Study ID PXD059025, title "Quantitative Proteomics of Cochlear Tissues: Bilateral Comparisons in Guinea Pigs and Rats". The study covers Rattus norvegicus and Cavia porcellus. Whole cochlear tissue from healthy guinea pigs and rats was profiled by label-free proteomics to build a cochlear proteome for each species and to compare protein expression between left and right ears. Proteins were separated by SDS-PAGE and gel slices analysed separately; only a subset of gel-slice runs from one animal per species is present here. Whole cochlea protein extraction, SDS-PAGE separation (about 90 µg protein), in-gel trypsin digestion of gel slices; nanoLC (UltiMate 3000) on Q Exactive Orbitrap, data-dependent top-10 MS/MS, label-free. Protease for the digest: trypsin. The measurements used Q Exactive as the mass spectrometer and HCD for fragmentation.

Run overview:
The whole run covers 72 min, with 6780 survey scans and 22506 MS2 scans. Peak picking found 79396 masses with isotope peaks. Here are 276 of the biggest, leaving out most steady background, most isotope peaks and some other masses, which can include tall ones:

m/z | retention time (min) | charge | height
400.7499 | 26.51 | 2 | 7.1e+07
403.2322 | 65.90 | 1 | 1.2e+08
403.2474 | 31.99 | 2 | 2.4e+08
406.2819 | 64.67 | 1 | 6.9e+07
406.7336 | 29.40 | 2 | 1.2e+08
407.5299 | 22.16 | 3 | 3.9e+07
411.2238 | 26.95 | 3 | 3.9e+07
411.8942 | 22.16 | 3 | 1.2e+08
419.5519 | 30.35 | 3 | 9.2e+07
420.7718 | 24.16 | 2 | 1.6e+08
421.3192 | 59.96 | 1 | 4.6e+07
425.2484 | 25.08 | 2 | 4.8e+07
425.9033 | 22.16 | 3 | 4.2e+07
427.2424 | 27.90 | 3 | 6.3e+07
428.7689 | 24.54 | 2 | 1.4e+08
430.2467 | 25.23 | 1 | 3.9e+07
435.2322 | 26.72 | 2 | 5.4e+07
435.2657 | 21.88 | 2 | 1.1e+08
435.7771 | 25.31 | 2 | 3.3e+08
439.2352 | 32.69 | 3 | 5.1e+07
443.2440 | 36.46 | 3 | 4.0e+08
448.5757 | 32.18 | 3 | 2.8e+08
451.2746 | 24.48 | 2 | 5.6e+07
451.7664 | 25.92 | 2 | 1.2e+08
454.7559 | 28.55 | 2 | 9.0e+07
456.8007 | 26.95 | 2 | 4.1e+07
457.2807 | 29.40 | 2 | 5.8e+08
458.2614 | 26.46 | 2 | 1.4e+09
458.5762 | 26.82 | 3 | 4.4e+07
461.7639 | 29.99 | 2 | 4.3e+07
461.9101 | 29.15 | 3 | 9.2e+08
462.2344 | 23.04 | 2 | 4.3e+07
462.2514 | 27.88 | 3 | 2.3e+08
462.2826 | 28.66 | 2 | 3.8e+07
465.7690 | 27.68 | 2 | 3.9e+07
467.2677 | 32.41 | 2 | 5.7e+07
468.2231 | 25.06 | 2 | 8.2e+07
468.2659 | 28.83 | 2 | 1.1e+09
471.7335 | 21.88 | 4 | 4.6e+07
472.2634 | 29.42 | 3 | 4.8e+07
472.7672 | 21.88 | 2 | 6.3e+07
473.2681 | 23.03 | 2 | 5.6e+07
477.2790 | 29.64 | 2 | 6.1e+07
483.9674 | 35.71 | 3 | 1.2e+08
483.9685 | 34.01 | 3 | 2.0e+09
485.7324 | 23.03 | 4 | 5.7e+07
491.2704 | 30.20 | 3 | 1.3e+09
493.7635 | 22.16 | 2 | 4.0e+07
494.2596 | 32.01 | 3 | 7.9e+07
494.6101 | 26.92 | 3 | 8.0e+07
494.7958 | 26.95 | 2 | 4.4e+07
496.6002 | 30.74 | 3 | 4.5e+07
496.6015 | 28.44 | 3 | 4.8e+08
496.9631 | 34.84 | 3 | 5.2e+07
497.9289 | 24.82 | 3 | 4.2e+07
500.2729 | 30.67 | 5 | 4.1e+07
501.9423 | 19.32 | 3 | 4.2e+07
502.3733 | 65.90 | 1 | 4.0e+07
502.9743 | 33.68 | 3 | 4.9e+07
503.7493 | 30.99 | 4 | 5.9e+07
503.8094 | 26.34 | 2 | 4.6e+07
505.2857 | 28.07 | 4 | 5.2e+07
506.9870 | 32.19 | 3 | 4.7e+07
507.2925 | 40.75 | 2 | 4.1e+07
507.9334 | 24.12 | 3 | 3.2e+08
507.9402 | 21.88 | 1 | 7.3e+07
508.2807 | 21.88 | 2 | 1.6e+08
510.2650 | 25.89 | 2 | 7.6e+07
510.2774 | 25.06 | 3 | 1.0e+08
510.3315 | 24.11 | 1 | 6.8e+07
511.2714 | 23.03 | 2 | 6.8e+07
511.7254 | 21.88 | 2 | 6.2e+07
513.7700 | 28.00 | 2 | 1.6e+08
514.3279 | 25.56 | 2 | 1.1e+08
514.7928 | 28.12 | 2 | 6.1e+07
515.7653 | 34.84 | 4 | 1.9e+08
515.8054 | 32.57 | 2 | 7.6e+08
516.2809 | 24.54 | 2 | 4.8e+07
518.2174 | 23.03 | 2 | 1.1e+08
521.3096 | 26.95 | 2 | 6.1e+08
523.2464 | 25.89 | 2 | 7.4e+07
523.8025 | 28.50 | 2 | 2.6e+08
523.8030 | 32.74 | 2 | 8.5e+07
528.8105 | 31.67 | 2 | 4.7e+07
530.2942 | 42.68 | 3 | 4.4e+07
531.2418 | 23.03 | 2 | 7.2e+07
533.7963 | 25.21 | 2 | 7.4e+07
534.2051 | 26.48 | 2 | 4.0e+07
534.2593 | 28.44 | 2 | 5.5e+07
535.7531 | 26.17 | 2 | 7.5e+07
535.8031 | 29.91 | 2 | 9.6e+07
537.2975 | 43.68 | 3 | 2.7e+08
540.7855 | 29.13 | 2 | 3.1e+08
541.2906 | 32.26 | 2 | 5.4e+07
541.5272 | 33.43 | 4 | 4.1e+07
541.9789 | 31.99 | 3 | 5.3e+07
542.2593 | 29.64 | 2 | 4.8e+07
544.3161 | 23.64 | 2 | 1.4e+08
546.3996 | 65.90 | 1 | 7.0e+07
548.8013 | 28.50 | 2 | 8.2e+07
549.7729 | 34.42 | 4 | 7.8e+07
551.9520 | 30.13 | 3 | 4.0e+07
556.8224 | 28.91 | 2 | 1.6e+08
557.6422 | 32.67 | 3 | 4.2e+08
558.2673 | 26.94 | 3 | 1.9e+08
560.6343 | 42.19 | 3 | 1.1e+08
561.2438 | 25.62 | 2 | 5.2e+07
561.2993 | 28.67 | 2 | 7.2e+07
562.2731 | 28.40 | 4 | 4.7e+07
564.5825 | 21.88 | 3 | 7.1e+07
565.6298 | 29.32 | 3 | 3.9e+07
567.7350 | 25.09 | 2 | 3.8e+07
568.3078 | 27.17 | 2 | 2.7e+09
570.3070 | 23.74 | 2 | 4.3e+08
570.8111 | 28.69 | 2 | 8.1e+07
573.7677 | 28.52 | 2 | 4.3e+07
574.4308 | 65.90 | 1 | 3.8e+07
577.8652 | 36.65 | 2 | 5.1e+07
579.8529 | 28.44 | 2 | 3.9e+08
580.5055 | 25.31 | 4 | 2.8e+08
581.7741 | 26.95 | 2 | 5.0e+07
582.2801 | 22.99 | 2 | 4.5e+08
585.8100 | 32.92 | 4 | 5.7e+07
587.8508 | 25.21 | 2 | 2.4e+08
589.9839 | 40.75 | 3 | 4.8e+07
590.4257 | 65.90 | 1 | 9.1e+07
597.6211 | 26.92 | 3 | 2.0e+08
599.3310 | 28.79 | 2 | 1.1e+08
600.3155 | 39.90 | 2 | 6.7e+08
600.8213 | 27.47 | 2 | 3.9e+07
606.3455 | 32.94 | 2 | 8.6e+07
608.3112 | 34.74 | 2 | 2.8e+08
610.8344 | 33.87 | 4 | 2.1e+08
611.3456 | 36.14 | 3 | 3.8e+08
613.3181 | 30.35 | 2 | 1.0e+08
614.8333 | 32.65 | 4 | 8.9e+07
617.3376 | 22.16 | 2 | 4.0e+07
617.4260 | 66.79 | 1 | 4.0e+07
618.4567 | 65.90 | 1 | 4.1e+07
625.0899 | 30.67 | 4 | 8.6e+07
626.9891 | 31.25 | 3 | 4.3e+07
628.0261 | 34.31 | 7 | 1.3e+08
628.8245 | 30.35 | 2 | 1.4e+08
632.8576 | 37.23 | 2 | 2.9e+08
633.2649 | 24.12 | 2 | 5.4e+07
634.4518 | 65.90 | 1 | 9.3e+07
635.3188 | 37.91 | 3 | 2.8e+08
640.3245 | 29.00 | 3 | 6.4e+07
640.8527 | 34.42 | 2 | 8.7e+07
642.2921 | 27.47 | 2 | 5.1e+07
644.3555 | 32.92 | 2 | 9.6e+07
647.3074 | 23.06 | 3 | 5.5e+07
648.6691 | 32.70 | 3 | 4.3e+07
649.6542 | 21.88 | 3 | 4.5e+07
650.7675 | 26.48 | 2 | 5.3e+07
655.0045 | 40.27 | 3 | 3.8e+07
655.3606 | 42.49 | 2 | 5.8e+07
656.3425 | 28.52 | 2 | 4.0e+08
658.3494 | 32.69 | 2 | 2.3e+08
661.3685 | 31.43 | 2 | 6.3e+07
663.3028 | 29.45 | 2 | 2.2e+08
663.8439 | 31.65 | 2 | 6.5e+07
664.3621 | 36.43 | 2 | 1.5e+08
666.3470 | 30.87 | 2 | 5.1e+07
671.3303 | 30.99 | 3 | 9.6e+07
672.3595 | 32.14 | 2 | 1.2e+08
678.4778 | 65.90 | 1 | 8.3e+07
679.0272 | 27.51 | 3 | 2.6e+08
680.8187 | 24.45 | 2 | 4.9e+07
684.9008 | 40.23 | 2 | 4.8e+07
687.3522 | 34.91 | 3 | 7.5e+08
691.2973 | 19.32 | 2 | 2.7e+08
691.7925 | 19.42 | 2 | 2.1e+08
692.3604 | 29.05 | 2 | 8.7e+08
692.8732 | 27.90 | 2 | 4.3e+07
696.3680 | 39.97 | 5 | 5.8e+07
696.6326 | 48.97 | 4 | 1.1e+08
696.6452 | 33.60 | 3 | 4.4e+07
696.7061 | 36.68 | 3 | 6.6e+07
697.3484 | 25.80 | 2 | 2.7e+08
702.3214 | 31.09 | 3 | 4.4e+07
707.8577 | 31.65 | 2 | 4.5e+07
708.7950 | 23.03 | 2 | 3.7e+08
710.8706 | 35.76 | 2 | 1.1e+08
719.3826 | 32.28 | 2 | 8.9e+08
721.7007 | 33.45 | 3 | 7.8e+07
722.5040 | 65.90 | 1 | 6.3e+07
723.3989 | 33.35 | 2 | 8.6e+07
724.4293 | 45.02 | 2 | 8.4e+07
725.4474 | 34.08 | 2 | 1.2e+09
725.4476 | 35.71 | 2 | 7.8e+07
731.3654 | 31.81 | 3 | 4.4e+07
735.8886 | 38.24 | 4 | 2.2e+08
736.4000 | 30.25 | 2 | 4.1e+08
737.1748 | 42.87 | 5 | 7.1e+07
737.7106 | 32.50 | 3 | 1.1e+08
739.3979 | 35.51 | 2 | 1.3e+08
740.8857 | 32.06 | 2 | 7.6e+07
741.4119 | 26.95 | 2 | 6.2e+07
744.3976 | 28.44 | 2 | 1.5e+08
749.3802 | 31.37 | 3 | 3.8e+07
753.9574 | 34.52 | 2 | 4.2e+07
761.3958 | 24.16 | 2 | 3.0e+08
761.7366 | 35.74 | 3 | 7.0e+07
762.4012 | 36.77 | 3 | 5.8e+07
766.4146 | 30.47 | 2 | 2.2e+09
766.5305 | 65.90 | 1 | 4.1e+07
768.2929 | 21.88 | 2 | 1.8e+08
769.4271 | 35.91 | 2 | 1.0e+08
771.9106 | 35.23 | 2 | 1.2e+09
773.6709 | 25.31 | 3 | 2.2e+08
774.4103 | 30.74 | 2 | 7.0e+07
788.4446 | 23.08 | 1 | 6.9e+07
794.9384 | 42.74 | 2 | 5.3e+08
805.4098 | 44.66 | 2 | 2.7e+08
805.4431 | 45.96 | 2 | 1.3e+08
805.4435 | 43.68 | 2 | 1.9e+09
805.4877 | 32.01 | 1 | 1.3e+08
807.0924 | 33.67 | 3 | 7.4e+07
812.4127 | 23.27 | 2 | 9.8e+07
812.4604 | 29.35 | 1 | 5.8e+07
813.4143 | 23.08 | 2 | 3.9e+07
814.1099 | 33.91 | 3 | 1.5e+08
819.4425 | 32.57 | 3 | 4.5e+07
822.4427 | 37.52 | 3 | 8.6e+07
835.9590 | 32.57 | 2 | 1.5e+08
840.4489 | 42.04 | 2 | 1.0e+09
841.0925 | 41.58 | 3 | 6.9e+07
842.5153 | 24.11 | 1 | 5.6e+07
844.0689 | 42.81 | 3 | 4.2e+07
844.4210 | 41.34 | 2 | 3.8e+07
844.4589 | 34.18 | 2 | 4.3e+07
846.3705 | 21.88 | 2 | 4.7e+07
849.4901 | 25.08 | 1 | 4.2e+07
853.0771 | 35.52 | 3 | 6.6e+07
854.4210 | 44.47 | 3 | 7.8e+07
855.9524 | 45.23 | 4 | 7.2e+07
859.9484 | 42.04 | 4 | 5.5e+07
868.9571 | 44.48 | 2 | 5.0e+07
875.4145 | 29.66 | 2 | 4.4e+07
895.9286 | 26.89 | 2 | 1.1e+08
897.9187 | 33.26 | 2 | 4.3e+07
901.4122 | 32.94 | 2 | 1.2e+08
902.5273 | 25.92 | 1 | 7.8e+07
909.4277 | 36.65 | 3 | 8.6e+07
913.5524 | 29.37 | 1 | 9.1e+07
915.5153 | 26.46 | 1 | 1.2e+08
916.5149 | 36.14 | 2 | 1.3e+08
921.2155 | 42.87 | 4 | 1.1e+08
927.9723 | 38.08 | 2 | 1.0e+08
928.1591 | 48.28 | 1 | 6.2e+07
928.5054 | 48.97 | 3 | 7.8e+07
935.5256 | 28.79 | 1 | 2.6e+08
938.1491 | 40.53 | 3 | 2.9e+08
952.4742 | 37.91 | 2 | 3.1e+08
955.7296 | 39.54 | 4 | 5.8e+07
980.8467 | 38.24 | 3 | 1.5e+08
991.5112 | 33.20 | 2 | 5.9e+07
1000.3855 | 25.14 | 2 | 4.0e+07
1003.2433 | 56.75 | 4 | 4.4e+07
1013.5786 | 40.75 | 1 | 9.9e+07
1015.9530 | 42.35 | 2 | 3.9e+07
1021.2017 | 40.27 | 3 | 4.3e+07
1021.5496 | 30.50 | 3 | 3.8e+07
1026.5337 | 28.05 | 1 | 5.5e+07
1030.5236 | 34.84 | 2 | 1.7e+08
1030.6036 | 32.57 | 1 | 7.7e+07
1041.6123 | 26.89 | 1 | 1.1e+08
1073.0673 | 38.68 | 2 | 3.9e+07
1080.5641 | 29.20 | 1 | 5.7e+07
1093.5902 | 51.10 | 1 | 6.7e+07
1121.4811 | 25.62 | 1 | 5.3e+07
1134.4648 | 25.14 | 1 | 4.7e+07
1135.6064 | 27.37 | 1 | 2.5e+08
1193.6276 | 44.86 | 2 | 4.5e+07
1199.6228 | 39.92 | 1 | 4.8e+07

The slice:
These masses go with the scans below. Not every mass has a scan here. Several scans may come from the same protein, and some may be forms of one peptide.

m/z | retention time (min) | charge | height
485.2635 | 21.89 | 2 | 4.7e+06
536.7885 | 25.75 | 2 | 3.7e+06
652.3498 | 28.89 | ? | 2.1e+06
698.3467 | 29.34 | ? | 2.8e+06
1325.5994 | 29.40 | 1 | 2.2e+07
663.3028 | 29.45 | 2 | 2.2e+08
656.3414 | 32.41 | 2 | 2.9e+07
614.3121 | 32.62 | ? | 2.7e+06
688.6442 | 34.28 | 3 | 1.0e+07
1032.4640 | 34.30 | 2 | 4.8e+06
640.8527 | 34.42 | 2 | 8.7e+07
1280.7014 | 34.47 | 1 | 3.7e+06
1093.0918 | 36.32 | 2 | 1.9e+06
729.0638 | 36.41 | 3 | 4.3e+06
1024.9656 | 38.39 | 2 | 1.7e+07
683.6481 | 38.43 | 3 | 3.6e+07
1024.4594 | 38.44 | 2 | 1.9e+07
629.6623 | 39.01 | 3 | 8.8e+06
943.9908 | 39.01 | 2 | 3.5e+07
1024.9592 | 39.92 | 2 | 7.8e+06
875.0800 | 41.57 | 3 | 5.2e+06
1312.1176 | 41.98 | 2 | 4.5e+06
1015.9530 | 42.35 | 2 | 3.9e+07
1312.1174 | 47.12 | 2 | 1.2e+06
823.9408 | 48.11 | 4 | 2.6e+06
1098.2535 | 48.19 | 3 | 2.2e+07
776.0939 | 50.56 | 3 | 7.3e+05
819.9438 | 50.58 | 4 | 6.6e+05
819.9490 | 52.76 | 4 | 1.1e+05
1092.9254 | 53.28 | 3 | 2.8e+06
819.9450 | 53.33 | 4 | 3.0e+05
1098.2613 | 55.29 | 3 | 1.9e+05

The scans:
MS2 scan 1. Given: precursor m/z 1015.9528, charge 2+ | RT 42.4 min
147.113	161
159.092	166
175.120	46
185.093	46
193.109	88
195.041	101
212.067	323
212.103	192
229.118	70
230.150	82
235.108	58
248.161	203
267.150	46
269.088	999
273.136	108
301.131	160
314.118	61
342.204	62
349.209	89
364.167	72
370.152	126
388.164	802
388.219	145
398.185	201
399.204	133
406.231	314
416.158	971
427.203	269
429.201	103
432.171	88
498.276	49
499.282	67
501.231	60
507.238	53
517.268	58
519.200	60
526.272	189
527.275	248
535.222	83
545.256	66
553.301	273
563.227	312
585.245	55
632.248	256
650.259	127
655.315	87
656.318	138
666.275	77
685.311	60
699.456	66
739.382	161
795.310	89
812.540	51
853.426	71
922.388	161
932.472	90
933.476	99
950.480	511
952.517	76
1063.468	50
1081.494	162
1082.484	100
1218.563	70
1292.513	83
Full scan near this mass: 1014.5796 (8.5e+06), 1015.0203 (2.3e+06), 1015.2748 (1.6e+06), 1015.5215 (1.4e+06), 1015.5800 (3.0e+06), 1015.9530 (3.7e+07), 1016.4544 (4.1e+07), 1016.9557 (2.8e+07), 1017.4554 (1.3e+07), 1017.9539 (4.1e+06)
Assignment: N[Ammonia-loss]NGFFSYHMPNWFGTTK [35%]; NN[Ammonia-loss]GFFSYHMPNWFGTTK [35%]; none of these [30%]
The peaks do not settle the modification site.
Marked peaks, assuming the first:
147.113	y1
159.092	imm. W
195.041	b2-NH3
212.067	b2
212.103	int(PN)
230.150	y2-H2O
235.108	int(FS)
248.161	y2
269.088	b3
273.136	int(YH-CO)
301.131	int(YH)
349.209	y3
388.164	a4
388.219	y4-H2O
398.185	int(PNW)
406.231	y4
416.158	b4
432.171	int(YHM)
519.200	int(SYHM)
545.256	int(PNWF)
553.301	y5
563.227	b5
632.248	b6-H2O
650.259	b6
739.382	y6
795.310	b7-H2O
853.426	y7
932.472	y8-H2O
933.476	y8-H2O M+1
950.480	y8
1292.513	b11

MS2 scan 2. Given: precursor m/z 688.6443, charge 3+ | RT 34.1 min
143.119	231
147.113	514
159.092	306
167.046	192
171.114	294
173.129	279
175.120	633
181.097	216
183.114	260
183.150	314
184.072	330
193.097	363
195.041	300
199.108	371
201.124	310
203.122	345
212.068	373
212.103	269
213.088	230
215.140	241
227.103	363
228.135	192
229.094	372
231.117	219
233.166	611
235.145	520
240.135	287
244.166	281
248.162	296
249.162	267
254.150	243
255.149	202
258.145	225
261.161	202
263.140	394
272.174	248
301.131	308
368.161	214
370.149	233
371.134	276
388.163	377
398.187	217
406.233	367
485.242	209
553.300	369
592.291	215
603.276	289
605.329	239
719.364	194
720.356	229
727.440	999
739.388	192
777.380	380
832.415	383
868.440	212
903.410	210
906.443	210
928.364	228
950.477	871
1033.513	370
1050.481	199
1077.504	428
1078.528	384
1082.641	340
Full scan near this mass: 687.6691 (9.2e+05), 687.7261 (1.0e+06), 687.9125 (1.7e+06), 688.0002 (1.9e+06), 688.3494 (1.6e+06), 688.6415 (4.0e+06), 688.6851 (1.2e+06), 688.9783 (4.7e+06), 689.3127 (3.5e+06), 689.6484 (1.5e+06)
Assignment: NNGFFSYHM[Oxidation]PNWFGTTK [90%]
Marked peaks:
147.113	y1
159.092	imm. W
212.068	b2-NH3
229.094	b2
248.162	y2
406.233	y4
553.300	y5
739.388	y6
950.477	y8
1033.513	y9-CH4SO

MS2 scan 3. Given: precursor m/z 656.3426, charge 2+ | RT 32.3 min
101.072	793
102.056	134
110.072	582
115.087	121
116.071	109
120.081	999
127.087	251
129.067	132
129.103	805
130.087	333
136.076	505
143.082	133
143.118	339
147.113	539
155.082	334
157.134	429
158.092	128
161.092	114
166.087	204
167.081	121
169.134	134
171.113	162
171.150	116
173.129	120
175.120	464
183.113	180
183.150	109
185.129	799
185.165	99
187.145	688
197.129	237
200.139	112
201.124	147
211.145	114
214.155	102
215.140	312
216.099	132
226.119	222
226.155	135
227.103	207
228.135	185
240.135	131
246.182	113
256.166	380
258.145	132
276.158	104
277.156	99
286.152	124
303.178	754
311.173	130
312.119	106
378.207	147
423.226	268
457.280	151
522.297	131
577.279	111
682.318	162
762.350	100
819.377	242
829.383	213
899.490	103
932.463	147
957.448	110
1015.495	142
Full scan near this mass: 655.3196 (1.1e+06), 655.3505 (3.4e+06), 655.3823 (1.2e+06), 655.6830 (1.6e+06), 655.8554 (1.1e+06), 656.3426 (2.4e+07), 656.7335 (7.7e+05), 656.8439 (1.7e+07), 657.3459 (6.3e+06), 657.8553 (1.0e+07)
Assignment: IAAVQFTYDQR [99%]
Marked peaks:
101.072	imm. Q
120.081	imm. F
136.076	imm. Y
157.134	a2
158.092	y1-NH3
175.120	y1
185.129	b2
256.166	b3
286.152	y2-NH3
303.178	y2
682.318	y5
829.383	y6
957.448	y7

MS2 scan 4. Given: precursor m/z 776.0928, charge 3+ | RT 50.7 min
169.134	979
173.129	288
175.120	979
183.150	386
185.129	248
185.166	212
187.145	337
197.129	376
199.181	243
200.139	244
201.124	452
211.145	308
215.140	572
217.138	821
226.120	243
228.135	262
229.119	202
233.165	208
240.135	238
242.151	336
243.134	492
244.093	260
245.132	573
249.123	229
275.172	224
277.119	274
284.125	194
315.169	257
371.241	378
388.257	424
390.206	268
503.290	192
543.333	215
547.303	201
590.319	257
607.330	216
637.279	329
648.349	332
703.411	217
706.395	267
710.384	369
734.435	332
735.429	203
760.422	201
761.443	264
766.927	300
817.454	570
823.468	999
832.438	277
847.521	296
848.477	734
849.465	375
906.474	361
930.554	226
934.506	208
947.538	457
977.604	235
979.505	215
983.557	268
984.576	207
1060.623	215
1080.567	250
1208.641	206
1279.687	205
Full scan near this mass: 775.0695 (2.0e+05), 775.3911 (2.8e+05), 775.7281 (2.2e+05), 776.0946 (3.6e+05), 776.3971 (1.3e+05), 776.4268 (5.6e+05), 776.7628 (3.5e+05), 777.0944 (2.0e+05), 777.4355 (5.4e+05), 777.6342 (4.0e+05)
Assignment: LMLEFVSNIAKTFEISDIGAK [99%]
Marked peaks:
200.139	y2-H2O
201.124	y2-NH3
217.138	a2
245.132	b2
275.172	y3
388.257	y4
503.290	y5
590.319	y6
703.411	y7
832.438	y8
979.505	y9
1080.567	y10
1208.641	y11
1279.687	y12

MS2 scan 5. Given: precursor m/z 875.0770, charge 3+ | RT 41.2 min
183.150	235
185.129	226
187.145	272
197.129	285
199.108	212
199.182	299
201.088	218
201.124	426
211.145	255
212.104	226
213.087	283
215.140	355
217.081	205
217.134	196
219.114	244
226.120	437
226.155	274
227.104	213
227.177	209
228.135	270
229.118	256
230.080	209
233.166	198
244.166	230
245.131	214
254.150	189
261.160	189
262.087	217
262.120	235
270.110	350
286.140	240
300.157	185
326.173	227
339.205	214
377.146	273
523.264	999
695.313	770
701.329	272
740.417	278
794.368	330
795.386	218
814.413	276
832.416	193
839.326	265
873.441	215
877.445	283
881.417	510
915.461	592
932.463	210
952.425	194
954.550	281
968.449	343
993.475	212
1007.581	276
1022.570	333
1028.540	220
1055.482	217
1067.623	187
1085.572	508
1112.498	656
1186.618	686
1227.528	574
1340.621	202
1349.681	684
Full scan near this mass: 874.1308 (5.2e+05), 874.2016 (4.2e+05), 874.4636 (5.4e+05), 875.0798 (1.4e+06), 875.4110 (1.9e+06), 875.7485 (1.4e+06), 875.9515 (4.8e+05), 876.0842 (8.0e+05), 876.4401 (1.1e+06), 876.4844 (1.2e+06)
Assignment: TC[Carbamidomethyl]YNSVNIAFLIDGSSSVGDSNFR [99%]
Marked peaks:
262.087	b2
286.140	int(IDG)
523.264	y4
695.313	y6
881.417	y8
952.425	b8
968.449	y9
1055.482	y10
1112.498	y11
1227.528	y12
1340.621	y13
Probable co-eluting peptide: EASIYTGITLSEYFR, charge 2, m/z 875.44; its peaks: b2 201.088, y5 701.329, y6 814.413, y7 915.461, y8 1028.540, y9 1085.572, y10 1186.618, y11 1349.681

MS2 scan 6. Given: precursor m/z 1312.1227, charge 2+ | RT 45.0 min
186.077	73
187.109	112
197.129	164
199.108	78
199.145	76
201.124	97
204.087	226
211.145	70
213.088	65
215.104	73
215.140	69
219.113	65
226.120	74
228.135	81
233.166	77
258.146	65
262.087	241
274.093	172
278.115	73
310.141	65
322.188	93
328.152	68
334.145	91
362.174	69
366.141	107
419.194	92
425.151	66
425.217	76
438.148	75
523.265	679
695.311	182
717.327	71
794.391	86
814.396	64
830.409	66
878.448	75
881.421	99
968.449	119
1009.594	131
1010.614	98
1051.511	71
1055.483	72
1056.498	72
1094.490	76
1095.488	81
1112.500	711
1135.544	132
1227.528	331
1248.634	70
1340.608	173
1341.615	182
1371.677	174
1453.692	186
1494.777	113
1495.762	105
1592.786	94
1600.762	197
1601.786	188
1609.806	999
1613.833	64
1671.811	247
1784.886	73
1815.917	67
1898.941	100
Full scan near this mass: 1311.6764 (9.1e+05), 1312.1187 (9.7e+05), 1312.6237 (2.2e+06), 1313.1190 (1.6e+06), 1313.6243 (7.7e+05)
The same neutral mass as scan 5, at another charge, but 4 min later. Recurring here: that scan's y4, y6, y8, y9, y10, y11, y12 and y13.
Assignment: TC[Carbamidomethyl]YNSVNIAFLIDGSSSVGDSNFR [99%]
Marked peaks:
187.109	int(SV)
219.113	int(AF)
228.135	int(NI)
262.087	b2
278.115	int(YN)
322.188	y2
425.151	b3
438.148	int(C[Carbamidomethyl]YN)
523.265	y4
695.311	y6
794.391	y7
881.421	y8
968.449	y9
1055.483	y10
1094.490	y11-H2O
1095.488	y11-NH3
1112.500	y11
1227.528	y12
1340.608	y13
1341.615	y13 M+1
1453.692	y14
1600.762	y15
1671.811	y16
1784.886	y17
1898.941	y18

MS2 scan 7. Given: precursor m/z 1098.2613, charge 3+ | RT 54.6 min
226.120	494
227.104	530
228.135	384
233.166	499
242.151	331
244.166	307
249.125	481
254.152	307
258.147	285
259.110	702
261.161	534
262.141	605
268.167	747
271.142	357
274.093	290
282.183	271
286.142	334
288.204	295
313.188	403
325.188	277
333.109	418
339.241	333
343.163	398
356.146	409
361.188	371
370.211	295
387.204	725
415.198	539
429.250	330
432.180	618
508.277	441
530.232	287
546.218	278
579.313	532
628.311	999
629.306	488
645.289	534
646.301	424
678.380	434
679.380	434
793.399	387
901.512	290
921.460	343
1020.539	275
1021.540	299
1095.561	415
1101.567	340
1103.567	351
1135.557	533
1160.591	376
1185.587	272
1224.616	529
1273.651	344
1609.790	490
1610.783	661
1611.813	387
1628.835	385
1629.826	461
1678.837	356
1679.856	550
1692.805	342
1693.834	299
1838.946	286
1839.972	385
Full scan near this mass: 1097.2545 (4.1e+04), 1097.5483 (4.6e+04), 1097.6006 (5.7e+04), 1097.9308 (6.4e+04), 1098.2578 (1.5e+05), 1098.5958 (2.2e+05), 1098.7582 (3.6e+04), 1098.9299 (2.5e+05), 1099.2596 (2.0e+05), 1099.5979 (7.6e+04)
Assignment: EFGVNVFIVSVAKPIPEELGM[Oxidation]VQDVAFVDK [90%]
Marked peaks:
249.125	a2
258.147	int(SVA)
259.110	b2-H2O
262.141	y2
271.142	int(GVN)
286.142	int(DVA)
313.188	int(VNV)
339.241	int(KPI)
343.163	int(VQD)
356.146	int(PEE)
361.188	int(NVF)
370.211	int(GVNV)
415.198	b4-H2O
508.277	y4
530.232	b5-NH3
579.313	y5
628.311	b6-H2O
678.380	y6
793.399	b7
921.460	y8
1020.539	y9
1021.540	y9 M+1
1103.567	y10-CH4SO
1160.591	y11-CH4SO
1224.616	y11
1692.805	y15
1838.946	y17-CH4SO

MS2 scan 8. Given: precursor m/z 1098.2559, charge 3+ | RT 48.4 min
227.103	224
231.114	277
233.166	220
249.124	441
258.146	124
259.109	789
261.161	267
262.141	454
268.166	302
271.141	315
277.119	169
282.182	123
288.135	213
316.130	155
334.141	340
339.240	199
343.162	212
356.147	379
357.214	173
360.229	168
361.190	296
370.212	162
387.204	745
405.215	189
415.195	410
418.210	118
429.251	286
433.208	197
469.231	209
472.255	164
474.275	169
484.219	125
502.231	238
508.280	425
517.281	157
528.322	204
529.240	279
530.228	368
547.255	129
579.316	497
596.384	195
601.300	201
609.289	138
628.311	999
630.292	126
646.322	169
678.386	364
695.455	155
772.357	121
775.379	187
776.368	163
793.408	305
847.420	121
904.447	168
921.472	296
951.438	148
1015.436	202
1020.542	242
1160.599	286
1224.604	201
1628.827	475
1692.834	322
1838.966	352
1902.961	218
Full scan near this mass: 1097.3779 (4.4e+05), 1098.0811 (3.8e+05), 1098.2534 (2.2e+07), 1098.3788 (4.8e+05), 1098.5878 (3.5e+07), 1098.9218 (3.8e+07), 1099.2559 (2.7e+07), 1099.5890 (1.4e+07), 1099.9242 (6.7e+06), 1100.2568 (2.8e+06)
The same precursor as scan 7, but 6 min earlier. Recurring here: that scan's y2, y4, y5, y6, y8, y9, y11 and y15.
Assignment: EFGVNVFIVSVAKPIPEELGM[Oxidation]VQDVAFVDK [99%]
Marked peaks:
227.103	int(PE)
233.166	int(FI-CO)
249.124	a2
258.146	int(SVA)
259.109	b2-H2O
261.161	int(FI)
262.141	y2
271.141	int(GVN)
277.119	b2
316.130	b3-H2O
334.141	b3
339.240	int(KPI)
343.162	int(VQD)
356.147	int(PEE)
357.214	int(VSVA)
360.229	int(VFI)
361.190	int(NVF)
370.212	int(GVNV)
405.215	a4
415.195	b4-H2O
418.210	int(FGVN)
433.208	b4
469.231	int(IPEE)
474.275	int(NVFI)
508.280	y4
529.240	b5-H2O
530.228	b5-NH3
547.255	b5
579.316	y5
628.311	b6-H2O
646.322	b6
678.386	y6
775.379	b7-H2O
776.368	b7-NH3
793.408	y7
904.447	y8-NH3
921.472	y8
1020.542	y9
1160.599	y11-CH4SO
1224.604	y11
1628.827	y15-CH4SO
1692.834	y15
1838.966	y17-CH4SO
1902.961	y17

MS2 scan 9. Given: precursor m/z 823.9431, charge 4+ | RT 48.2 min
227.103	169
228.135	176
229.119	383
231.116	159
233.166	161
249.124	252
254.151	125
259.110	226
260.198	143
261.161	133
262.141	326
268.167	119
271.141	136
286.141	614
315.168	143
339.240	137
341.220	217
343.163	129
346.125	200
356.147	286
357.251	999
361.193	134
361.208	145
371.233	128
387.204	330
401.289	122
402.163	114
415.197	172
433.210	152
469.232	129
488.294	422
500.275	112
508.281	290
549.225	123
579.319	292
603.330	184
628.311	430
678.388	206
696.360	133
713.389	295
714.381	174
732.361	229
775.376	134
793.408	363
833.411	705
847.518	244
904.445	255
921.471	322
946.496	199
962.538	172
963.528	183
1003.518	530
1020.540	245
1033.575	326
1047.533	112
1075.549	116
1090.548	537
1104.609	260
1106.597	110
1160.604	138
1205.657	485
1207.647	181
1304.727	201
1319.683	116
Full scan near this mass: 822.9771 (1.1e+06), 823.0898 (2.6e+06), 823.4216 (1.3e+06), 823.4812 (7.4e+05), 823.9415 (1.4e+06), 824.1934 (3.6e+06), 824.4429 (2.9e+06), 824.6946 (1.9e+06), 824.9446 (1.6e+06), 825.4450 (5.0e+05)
The same neutral mass as scan 8, at another charge and at about the same time. Recurring here: that scan's b4, y2, y4, y5, y6, y7, y8 and y9.
Assignment: EFGVNVFIVSVAKPIPEELGM[Oxidation]VQDVAFVDK [90%]
Marked peaks:
249.124	a2
259.110	b2-H2O
262.141	y2
271.141	int(GVN)
286.141	int(DVA)
339.240	int(KPI)
343.163	int(VQD)
356.147	int(PEE)
361.208	y3
415.197	b4-H2O
433.210	b4
469.232	int(IPEE)
508.281	y4
579.319	y5
628.311	b6-H2O
678.388	y6
775.376	b7-H2O
793.408	y7
904.445	y8-NH3
921.471	y8
1003.518	y9-NH3
1020.540	y9
1075.549	b10-NH3
1160.604	y11-CH4SO
1319.683	y12-H2O
Probable co-eluting peptide: IVQVTAADAFLDLIR, charge 2, m/z 822.97; its peaks: b3 341.220, y3 401.289, y8 962.538, y9 1033.575, y10 1104.609, y11 1205.657, y12 1304.727

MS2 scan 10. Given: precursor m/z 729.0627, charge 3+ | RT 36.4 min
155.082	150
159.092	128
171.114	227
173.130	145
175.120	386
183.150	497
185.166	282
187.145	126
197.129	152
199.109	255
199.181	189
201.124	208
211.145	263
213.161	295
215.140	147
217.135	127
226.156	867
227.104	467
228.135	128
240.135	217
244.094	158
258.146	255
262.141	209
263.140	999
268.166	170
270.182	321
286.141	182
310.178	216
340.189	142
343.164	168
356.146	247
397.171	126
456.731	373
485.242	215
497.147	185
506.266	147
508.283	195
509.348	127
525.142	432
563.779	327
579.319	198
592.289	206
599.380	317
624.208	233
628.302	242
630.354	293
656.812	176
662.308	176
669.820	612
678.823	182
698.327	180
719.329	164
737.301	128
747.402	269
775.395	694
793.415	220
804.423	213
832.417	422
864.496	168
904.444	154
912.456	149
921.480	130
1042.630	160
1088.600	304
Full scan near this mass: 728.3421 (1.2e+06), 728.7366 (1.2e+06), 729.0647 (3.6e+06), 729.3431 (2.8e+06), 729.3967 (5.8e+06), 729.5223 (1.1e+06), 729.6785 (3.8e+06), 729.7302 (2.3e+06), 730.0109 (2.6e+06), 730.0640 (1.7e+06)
Against scan 9, this peptide measures about 1107.58 Da lighter. The peaks in common include scan 9's y2, y4, y5, y7 and y8.
Assignment: VAKPIPEELGMVQDVAFVDK [90%]
Marked peaks:
171.114	b2
262.141	y2
508.283	y4
509.348	b5
579.319	y5
775.395	y7-H2O
793.415	y7
864.496	b8
904.444	y8-NH3
921.480	y8

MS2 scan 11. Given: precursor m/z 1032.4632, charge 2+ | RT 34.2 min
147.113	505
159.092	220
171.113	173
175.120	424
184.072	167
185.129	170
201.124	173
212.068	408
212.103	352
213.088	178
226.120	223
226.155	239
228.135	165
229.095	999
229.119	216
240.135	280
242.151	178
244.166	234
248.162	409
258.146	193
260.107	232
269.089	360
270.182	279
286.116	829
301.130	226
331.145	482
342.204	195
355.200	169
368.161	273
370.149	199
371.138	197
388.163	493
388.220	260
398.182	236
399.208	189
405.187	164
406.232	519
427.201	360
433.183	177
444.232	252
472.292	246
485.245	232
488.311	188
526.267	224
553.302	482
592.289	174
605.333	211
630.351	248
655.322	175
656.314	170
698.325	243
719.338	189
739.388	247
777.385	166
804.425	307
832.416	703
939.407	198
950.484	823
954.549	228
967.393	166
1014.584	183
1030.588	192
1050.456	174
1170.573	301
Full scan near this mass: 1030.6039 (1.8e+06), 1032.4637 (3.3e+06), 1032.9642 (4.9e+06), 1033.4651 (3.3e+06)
Same neutral mass as scan 2, in a different charge state and at about the same time. The peaks in common include scan 2's b2, y1, y2, y4, y5, y6 and y8.
Assignment: NNGFFSYHM[Oxidation]PNWFGTTK [99%]
Marked peaks:
147.113	y1
159.092	imm. W
212.068	b2-NH3
229.095	b2
248.162	y2
269.089	b3-NH3
286.116	b3
388.163	int(SYH)
388.220	y4-H2O
398.182	int(PNW)
406.232	y4
433.183	b4
553.302	y5
739.388	y6
950.484	y8
1050.456	b9-CH4SO
1170.573	y10-CH4SO

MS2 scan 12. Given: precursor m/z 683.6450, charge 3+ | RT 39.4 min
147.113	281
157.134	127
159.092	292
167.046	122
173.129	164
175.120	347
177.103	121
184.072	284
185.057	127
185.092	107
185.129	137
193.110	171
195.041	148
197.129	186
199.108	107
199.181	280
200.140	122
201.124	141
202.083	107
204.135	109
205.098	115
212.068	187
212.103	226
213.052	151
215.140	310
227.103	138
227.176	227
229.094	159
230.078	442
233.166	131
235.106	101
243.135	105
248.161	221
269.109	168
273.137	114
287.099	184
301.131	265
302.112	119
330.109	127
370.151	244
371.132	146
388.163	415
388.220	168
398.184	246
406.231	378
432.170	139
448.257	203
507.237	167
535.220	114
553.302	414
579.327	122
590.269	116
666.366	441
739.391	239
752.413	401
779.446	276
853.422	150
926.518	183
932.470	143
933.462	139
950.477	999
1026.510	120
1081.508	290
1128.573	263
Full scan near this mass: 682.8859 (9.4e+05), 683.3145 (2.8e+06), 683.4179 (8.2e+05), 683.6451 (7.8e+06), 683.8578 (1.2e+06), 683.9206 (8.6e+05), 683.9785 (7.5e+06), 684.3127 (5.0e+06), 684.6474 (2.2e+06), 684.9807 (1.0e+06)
Relative to scan 2, this peptide measures about 15.00 Da lighter. Shared peaks include scan 2's y1, y2, y4, y5 and y8.
Assignment: NN[Deamidated]GFFSYHMPNWFGTTK [70%]; N[Deamidated]NGFFSYHMPNWFGTTK [30%]
The peaks do not settle the modification site.
Marked peaks, assuming the first:
147.113	y1
159.092	imm. W
202.083	a2
212.068	b2-H2O
213.052	b2-NH3
230.078	b2
248.161	y2
287.099	b3
370.151	int(SYH-H2O)
388.163	int(SYH)
388.220	y4-H2O
398.184	int(PNW)
406.231	y4
432.170	int(YHM)
553.302	y5
853.422	y7
932.470	y8-H2O
950.477	y8

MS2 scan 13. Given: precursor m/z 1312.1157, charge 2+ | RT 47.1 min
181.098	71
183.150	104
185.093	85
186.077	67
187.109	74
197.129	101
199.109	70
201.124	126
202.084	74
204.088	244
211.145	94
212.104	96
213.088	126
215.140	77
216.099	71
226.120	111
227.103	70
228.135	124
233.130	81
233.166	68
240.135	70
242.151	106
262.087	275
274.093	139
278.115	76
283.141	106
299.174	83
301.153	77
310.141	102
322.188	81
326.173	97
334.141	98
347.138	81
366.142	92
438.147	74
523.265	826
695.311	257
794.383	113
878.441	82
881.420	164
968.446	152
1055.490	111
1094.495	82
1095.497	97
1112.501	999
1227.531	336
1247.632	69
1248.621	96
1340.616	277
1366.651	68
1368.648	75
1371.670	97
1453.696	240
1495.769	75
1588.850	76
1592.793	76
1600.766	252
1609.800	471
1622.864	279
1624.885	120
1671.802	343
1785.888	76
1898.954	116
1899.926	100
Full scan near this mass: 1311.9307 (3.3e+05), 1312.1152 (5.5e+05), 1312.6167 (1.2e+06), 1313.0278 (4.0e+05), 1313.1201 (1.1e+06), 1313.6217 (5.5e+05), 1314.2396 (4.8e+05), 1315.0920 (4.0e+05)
Same neutral mass as scan 5, at another charge, but 6 min later. Recurring here: scan 5's y4, y6, y8, y9, y10, y11, y12 and y13.
Assignment: TC[Carbamidomethyl]YNSVNIAFLIDGSSSVGDSNFR [99%]
Marked peaks:
187.109	int(SV)
202.084	int(NS)
228.135	int(NI)
262.087	b2
278.115	int(YN)
283.141	int(NSV-H2O)
299.174	int(NIA)
301.153	int(NSV)
322.188	y2
438.147	int(C[Carbamidomethyl]YN)
523.265	y4
695.311	y6
794.383	y7
881.420	y8
968.446	y9
1055.490	y10
1094.495	y11-H2O
1095.497	y11-H2O M+1
1112.501	y11
1227.531	y12
1340.616	y13
1453.696	y14
1600.766	y15
1671.802	y16

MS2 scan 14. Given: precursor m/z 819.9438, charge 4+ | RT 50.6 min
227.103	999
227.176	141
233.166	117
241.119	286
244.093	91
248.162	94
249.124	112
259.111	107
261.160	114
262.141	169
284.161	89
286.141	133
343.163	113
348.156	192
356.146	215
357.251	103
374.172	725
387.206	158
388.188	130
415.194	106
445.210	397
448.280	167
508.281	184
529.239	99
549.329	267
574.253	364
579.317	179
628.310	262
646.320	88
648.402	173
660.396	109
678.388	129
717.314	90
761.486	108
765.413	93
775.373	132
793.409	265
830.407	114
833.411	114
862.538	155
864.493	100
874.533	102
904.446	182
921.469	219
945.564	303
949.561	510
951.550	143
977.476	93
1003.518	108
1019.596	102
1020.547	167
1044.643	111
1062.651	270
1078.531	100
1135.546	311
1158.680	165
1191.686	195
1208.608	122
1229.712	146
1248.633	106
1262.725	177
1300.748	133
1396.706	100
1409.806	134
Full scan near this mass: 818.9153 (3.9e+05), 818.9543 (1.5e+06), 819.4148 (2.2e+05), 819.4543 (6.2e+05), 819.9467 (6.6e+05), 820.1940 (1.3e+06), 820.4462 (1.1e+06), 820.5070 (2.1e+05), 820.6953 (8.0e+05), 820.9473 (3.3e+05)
Compared with scan 9, the neutral mass is about 16.00 Da lighter. Shared peaks include scan 9's y2, y4, y5, y6, y7, y8 and y9.
Assignment: EFGVNVFIVSVAKPIPEELGMVQDVAFVDK [90%]
Marked peaks:
249.124	a2
259.111	b2-H2O
262.141	y2
286.141	int(DVA)
343.163	int(VQD)
356.146	int(PEE)
415.194	b4-H2O
508.281	y4
529.239	b5-H2O
579.317	y5
628.310	b6-H2O
646.320	b6
678.388	y6
775.373	b7-H2O
793.409	y7
830.407	y15-NH3++
904.446	y8-NH3
921.469	y8
1003.518	y9-NH3
1020.547	y9
1208.608	y11

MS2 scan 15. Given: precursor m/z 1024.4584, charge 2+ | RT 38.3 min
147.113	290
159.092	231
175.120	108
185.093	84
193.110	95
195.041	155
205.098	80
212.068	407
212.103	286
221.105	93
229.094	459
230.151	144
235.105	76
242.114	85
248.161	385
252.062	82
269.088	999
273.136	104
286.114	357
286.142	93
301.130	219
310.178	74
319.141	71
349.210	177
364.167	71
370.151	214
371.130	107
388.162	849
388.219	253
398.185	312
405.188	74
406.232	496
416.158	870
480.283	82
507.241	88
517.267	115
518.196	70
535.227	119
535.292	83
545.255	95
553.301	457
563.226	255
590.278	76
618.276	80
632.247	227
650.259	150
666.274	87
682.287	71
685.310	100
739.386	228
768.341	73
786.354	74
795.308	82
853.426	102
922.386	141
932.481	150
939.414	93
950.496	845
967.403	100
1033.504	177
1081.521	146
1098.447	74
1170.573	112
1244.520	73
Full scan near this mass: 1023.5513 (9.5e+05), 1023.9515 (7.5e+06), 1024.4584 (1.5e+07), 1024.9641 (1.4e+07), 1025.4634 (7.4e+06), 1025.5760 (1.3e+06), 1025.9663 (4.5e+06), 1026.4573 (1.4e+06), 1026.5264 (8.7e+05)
Compared with scan 2, the neutral mass is about 16.01 Da lighter. Shared peaks include that scan's b2, y1, y2, y4, y5 and y6.
Assignment: NNGFFSYHMPNWFGTTK [90%]
Marked peaks:
147.113	y1
159.092	imm. W
205.098	int(GF)
212.068	b2-NH3
212.103	int(PN)
229.094	b2
230.151	y2-H2O
248.161	y2
269.088	b3-NH3
273.136	int(YH-CO)
286.114	b3
301.130	int(YH)
319.141	int(NGF)
349.210	y3
370.151	int(SYH-H2O)
388.162	int(SYH)
388.219	y4-H2O
398.185	int(PNW)
406.232	y4
416.158	b4-NH3
535.292	y5-H2O
545.255	int(PNWF)
553.301	y5
563.226	b5-NH3
650.259	b6-NH3
739.386	y6
853.426	y7
939.414	a8
967.403	b8
1081.521	y9
1098.447	b9

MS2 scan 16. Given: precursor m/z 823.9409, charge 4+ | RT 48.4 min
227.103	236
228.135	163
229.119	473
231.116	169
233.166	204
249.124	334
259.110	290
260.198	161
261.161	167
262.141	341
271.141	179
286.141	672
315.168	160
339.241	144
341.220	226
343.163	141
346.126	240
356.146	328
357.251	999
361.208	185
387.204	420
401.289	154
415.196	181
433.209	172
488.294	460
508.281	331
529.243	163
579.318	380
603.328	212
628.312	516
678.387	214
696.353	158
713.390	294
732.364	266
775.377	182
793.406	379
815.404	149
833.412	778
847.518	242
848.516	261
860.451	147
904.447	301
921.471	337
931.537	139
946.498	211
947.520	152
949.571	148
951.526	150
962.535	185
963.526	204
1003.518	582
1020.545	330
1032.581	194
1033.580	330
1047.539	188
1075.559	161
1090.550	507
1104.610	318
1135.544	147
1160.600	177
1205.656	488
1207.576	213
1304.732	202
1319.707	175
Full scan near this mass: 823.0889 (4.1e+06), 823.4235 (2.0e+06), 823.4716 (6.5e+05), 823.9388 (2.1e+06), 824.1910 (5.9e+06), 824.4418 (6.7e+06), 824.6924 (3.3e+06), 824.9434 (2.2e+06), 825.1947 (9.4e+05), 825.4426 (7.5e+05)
The same precursor as scan 9 and at about the same time. Recurring here: scan 9's y2, y3, y4, y5, y6, y7, y8 and y9.
Assignment: EFGVNVFIVSVAKPIPEELGM[Oxidation]VQDVAFVDK [90%]
Marked peaks:
249.124	a2
259.110	b2-H2O
262.141	y2
271.141	int(GVN)
286.141	int(DVA)
339.241	int(KPI)
343.163	int(VQD)
356.146	int(PEE)
361.208	y3
415.196	b4-H2O
433.209	b4
508.281	y4
529.243	b5-H2O
579.318	y5
628.312	b6-H2O
678.387	y6
775.377	b7-H2O
793.406	y7
904.447	y8-NH3
921.471	y8
1003.518	y9-NH3
1020.545	y9
1075.559	b10-NH3
1160.600	y11-CH4SO
1207.576	y11-NH3

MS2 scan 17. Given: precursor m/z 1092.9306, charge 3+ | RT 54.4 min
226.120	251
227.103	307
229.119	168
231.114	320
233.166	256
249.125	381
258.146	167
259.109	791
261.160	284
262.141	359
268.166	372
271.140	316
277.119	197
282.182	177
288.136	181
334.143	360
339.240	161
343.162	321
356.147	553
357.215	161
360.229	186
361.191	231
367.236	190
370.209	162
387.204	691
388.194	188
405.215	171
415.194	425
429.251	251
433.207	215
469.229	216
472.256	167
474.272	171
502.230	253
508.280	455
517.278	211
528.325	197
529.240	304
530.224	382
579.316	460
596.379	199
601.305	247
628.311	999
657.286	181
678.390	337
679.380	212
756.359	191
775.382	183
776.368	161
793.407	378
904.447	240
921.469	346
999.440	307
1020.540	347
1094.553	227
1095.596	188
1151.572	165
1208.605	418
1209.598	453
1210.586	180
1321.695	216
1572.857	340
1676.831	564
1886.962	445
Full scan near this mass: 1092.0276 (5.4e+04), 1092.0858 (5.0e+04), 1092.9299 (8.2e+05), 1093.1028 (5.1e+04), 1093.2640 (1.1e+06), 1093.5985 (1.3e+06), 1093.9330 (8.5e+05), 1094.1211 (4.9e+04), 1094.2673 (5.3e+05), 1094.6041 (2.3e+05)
The same neutral mass as scan 14, in a different charge state, but 4 min later. Recurring here: that scan's y2, y4, y5, y6, y7, y8, y9 and y11.
Assignment: EFGVNVFIVSVAKPIPEELGMVQDVAFVDK [90%]
Marked peaks:
227.103	int(PE)
233.166	int(FI-CO)
249.125	a2
258.146	int(SVA)
259.109	b2-H2O
261.160	int(FI)
262.141	y2
271.140	int(GVN)
277.119	b2
334.143	b3
339.240	int(KPI)
343.162	int(VQD)
356.147	int(PEE)
357.215	int(VSVA)
360.229	int(VFI)
361.191	int(NVF)
370.209	int(GVNV)
405.215	a4
415.194	b4-H2O
433.207	b4
469.229	int(IPEE)
474.272	int(NVFI)
508.280	y4
529.240	b5-H2O
530.224	b5-NH3
579.316	y5
628.311	b6-H2O
678.390	y6
775.382	b7-H2O
776.368	b7-NH3
793.407	y7
904.447	y8-NH3
921.469	y8
1020.540	y9
1151.572	y10
1208.605	y11
1209.598	y11 M+1
1321.695	y12
1676.831	y15
1886.962	y17

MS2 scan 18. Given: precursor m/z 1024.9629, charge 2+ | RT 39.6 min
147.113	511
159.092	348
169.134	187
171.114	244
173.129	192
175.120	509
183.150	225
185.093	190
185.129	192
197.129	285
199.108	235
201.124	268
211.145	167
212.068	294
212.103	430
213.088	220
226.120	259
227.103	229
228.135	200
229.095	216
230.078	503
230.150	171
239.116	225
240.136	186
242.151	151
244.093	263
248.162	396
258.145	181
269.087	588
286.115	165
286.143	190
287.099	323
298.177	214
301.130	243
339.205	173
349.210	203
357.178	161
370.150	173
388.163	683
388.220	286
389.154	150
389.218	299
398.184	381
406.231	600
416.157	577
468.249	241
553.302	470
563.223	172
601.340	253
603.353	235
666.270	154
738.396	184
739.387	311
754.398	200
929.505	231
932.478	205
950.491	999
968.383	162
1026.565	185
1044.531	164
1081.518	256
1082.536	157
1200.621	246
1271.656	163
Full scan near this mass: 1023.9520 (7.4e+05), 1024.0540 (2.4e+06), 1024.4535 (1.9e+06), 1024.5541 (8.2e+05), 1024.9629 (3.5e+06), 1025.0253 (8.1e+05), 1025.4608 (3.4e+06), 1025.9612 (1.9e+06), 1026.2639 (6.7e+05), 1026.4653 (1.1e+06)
Compared with scan 15, this peptide measures about 1.01 Da heavier. Shared peaks include scan 15's y1, y2, y3, y4, y5, y6 and y9.
Assignment: NN[Deamidated]GFFSYHMPNWFGTTK [80%]; N[Deamidated]NGFFSYHMPNWFGTTK [15%]
The peaks do not settle the modification site.
Marked peaks, assuming the first:
147.113	y1
159.092	imm. W
212.068	b2-H2O
212.103	int(PN)
230.078	b2
230.150	y2-H2O
248.162	y2
269.087	b3-H2O
287.099	b3
301.130	int(YH)
349.210	y3
370.150	int(SYH-H2O)
388.163	int(SYH)
388.220	y4-H2O
398.184	int(PNW)
406.231	y4
416.157	b4-H2O
553.302	y5
563.223	b5-H2O
739.387	y6
932.478	y8-H2O
968.383	b8
1081.518	y9

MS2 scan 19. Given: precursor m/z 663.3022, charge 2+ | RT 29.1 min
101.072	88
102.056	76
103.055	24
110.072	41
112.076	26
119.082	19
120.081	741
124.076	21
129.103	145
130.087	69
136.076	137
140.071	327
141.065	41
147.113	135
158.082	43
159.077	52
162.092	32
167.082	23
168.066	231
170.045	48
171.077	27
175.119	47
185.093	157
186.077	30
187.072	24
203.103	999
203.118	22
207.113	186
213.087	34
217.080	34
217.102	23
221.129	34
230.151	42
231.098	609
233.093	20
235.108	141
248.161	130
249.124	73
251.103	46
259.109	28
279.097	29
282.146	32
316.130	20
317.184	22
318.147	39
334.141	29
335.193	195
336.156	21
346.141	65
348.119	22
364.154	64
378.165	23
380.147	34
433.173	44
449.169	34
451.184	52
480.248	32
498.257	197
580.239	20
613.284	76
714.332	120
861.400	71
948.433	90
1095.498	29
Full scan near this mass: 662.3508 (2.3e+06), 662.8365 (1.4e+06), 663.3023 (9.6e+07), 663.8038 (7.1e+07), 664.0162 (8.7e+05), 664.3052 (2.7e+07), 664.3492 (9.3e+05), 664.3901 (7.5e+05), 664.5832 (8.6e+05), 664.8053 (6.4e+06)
Assignment: TEFSFTDYSTK [99%]
Marked peaks:
102.056	imm. E
120.081	imm. F
129.103	y1-H2O
130.087	y1-NH3
136.076	imm. Y
147.113	y1
203.103	a2
207.113	int(FS-CO)
213.087	b2-H2O
217.080	int(TD)
221.129	int(FT-CO)
230.151	y2-H2O
231.098	b2
233.093	int(YS-H2O)
235.108	int(FS)
248.161	y2
249.124	int(FT)
251.103	int(YS)
279.097	int(DY)
317.184	y3-H2O
318.147	int(SFT-H2O)
335.193	y3
336.156	int(SFT)
346.141	int(EFS-H2O)
364.154	int(EFS)
378.165	b3
380.147	int(TDY)
451.184	int(SFTD)
480.248	y4-H2O
498.257	y4
613.284	y5
714.332	y6
861.400	y7
948.433	y8
1095.498	y9

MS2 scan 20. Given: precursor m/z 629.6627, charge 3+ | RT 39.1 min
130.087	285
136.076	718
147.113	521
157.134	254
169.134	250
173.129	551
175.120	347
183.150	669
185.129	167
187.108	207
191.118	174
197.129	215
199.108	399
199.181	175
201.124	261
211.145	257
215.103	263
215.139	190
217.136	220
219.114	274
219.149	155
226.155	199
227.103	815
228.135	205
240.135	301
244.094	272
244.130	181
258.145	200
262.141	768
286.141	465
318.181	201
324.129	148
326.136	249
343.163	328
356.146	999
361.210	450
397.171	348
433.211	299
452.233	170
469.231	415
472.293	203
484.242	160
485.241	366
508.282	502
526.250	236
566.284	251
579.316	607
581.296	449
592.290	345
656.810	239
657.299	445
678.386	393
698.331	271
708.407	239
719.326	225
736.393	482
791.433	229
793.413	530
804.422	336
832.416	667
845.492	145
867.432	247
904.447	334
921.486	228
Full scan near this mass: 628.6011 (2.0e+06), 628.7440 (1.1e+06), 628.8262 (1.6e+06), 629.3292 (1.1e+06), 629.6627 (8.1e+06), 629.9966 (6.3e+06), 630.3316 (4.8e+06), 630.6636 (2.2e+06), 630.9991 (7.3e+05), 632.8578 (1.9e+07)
Relative to scan 10, this peptide measures about 298.20 Da lighter. Recurring here: scan 10's y2, y4, y5 and y7. Shifted by that mass: scan 10's b5 to 211.145 (b2 here), b8 to 566.284 (b5 here).
Assignment: PIPEELGMVQDVAFVDK [99%]
Marked peaks:
130.087	y1-NH3
147.113	y1
183.150	a2
211.145	b2
244.130	y2-H2O
262.141	y2
286.141	int(DVA)
318.181	int(VAF)
343.163	int(VQD)
356.146	int(PEE)
361.210	y3
433.211	int(DVAF)
452.233	y8-H2O++
469.231	int(IPEE)
508.282	y4
526.250	int(PEELG)
566.284	b5
579.316	y5
657.299	int(PEELGM)
678.386	y6
736.393	b7
793.413	y7
867.432	b8
904.447	y8-NH3

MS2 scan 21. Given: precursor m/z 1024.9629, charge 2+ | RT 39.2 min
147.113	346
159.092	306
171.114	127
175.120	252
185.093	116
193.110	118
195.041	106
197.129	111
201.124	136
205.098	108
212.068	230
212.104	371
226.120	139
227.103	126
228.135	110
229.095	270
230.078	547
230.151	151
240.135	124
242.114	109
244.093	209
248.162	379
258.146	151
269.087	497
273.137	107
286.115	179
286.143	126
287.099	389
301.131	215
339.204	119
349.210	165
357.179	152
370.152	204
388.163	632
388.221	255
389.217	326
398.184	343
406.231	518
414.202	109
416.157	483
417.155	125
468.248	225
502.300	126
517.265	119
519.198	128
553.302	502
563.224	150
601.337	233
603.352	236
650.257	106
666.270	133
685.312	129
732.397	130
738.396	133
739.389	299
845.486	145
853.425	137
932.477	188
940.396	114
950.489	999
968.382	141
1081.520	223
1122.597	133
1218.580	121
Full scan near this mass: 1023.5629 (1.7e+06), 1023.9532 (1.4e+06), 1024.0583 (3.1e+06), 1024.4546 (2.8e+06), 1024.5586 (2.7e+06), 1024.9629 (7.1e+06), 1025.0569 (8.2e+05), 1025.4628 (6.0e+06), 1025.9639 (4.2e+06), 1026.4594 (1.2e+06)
Relative to scan 15, the neutral mass is about 1.01 Da heavier. Shared peaks include scan 15's y1, y2, y3, y4, y5, y7 and y9.
Assignment: NN[Deamidated]GFFSYHMPNWFGTTK [75%]; N[Deamidated]NGFFSYHMPNWFGTTK [20%]
The peaks do not settle the modification site.
Marked peaks, assuming the first:
147.113	y1
159.092	imm. W
205.098	int(GF)
212.068	b2-H2O
212.104	int(PN)
230.078	b2
230.151	y2-H2O
248.162	y2
269.087	b3-H2O
273.137	int(YH-CO)
287.099	b3
301.131	int(YH)
349.210	y3
370.152	int(SYH-H2O)
388.163	int(SYH)
388.221	y4-H2O
398.184	int(PNW)
406.231	y4
416.157	b4-H2O
553.302	y5
563.224	b5-H2O
650.257	b6-H2O
853.425	y7
1081.520	y9
1218.580	y10

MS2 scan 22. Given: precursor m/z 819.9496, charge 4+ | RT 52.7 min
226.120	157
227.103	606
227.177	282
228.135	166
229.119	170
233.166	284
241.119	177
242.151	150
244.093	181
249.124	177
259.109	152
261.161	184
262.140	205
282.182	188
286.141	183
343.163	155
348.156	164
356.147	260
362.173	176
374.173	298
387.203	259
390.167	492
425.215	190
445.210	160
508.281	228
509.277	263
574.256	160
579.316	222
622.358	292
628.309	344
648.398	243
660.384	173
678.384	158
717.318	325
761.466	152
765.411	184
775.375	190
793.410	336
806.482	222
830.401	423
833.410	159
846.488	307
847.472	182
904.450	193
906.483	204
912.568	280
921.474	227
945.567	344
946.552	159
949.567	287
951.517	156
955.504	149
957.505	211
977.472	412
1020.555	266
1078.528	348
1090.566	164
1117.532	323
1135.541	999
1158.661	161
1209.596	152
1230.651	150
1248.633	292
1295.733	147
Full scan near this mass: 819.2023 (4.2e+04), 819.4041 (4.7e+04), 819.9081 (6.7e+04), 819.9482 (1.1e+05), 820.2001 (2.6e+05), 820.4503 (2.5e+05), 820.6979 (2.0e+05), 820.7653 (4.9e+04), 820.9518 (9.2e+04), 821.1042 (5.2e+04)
The same neutral mass as scan 17, at another charge, but 2 min earlier. The peaks in common include scan 17's y2, y4, y5, y6, y7, y8 and y9.
Assignment: EFGVNVFIVSVAKPIPEELGMVQDVAFVDK [90%]
Marked peaks:
249.124	a2
259.109	b2-H2O
262.140	y2
286.141	int(DVA)
343.163	int(VQD)
356.147	int(PEE)
362.173	int(FVD)
508.281	y4
579.316	y5
628.309	b6-H2O
660.384	y6-H2O
678.384	y6
775.375	b7-H2O
793.410	y7
830.401	y15-NH3++
904.450	y8-NH3
906.483	b8
921.474	y8
1020.555	y9

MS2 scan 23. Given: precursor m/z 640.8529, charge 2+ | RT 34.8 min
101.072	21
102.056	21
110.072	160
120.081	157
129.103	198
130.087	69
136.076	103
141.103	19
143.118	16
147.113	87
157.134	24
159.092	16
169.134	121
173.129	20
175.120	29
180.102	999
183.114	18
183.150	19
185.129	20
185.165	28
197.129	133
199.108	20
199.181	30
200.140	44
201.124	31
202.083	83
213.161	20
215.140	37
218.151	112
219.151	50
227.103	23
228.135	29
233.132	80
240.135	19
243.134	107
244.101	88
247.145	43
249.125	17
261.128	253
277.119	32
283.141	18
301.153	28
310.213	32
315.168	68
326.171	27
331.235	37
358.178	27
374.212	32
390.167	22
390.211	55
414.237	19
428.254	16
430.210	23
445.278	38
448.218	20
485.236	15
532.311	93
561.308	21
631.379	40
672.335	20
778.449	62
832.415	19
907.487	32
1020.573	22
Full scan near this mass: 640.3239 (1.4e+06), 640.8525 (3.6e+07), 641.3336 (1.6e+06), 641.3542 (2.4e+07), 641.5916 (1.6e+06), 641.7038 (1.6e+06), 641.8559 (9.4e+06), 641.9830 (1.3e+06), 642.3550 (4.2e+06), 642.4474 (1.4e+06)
Assignment: LM[Oxidation]LEFVSNIAK [99%]
Marked peaks:
102.056	imm. E
120.081	imm. F
129.103	y1-H2O
130.087	y1-NH3
147.113	y1
197.129	b2-CH4SO
200.140	y2-H2O
201.124	y2-NH3
218.151	y2
233.132	a2
261.128	b2
283.141	int(VSN-H2O)
301.153	int(VSN)
310.213	b3-CH4SO
315.168	int(SNI)
331.235	y3
374.212	b3
414.237	int(VSNI)
428.254	y4-NH3
445.278	y4
448.218	int(FVSN)
532.311	y5
631.379	y6
778.449	y7
907.487	y8
1020.573	y9

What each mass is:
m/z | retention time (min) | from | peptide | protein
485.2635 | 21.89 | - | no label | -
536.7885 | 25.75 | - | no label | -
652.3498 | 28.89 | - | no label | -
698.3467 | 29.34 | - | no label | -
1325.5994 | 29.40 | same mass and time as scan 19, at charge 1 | TEFSFTDYSTK | COCH
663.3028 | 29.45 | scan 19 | TEFSFTDYSTK | COCH
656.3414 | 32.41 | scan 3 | IAAVQFTYDQR | COCH
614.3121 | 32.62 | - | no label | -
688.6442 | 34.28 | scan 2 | NNGFFSYHM[Oxidation]PNWFGTTK | COCH
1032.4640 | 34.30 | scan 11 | NNGFFSYHM[Oxidation]PNWFGTTK | COCH
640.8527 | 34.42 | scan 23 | LM[Oxidation]LEFVSNIAK | COCH
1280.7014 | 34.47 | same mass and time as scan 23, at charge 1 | LM[Oxidation]LEFVSNIAK | COCH
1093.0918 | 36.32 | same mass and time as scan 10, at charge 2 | VAKPIPEELGMVQDVAFVDK | COCH
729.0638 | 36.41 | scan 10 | VAKPIPEELGMVQDVAFVDK | COCH
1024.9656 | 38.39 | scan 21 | NN[Deamidated]GFFSYHMPNWFGTTK (site uncertain) | COCH
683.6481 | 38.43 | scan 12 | NN[Deamidated]GFFSYHMPNWFGTTK (site uncertain) | COCH
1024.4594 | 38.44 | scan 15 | NNGFFSYHMPNWFGTTK | COCH
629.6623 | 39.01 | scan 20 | PIPEELGMVQDVAFVDK | COCH
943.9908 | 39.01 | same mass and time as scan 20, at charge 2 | PIPEELGMVQDVAFVDK | COCH
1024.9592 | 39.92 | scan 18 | NN[Deamidated]GFFSYHMPNWFGTTK (site uncertain) | COCH
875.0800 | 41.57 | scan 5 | TC[Carbamidomethyl]YNSVNIAFLIDGSSSVGDSNFR | COCH
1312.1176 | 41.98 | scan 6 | TC[Carbamidomethyl]YNSVNIAFLIDGSSSVGDSNFR | COCH
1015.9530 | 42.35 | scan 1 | N[Ammonia-loss]NGFFSYHMPNWFGTTK (only a guess) | COCH, if the peptide is right
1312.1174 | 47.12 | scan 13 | TC[Carbamidomethyl]YNSVNIAFLIDGSSSVGDSNFR | COCH
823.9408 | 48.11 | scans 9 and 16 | EFGVNVFIVSVAKPIPEELGM[Oxidation]VQDVAFVDK | COCH
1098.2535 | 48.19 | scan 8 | EFGVNVFIVSVAKPIPEELGM[Oxidation]VQDVAFVDK | COCH
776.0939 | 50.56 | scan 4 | LMLEFVSNIAKTFEISDIGAK | COCH
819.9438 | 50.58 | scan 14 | EFGVNVFIVSVAKPIPEELGMVQDVAFVDK | COCH
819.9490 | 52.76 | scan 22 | EFGVNVFIVSVAKPIPEELGMVQDVAFVDK | COCH
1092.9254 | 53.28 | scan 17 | EFGVNVFIVSVAKPIPEELGMVQDVAFVDK | COCH
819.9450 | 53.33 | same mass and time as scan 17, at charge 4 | EFGVNVFIVSVAKPIPEELGMVQDVAFVDK | COCH
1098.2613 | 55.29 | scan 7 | EFGVNVFIVSVAKPIPEELGM[Oxidation]VQDVAFVDK | COCH

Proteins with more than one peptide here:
- Scans 2, 3, 4, 5, 6, 7, 8, 9, 10, 11, 12, 13, 14, 15, 16, 17, 18, 19, 20, 21, 22 and 23: 9 peptides of Cochlin (COCH, P84552). These scans cover residues 291-320, 325-341 and 361-427 of its 550 residues. Scan 1 may belong here too.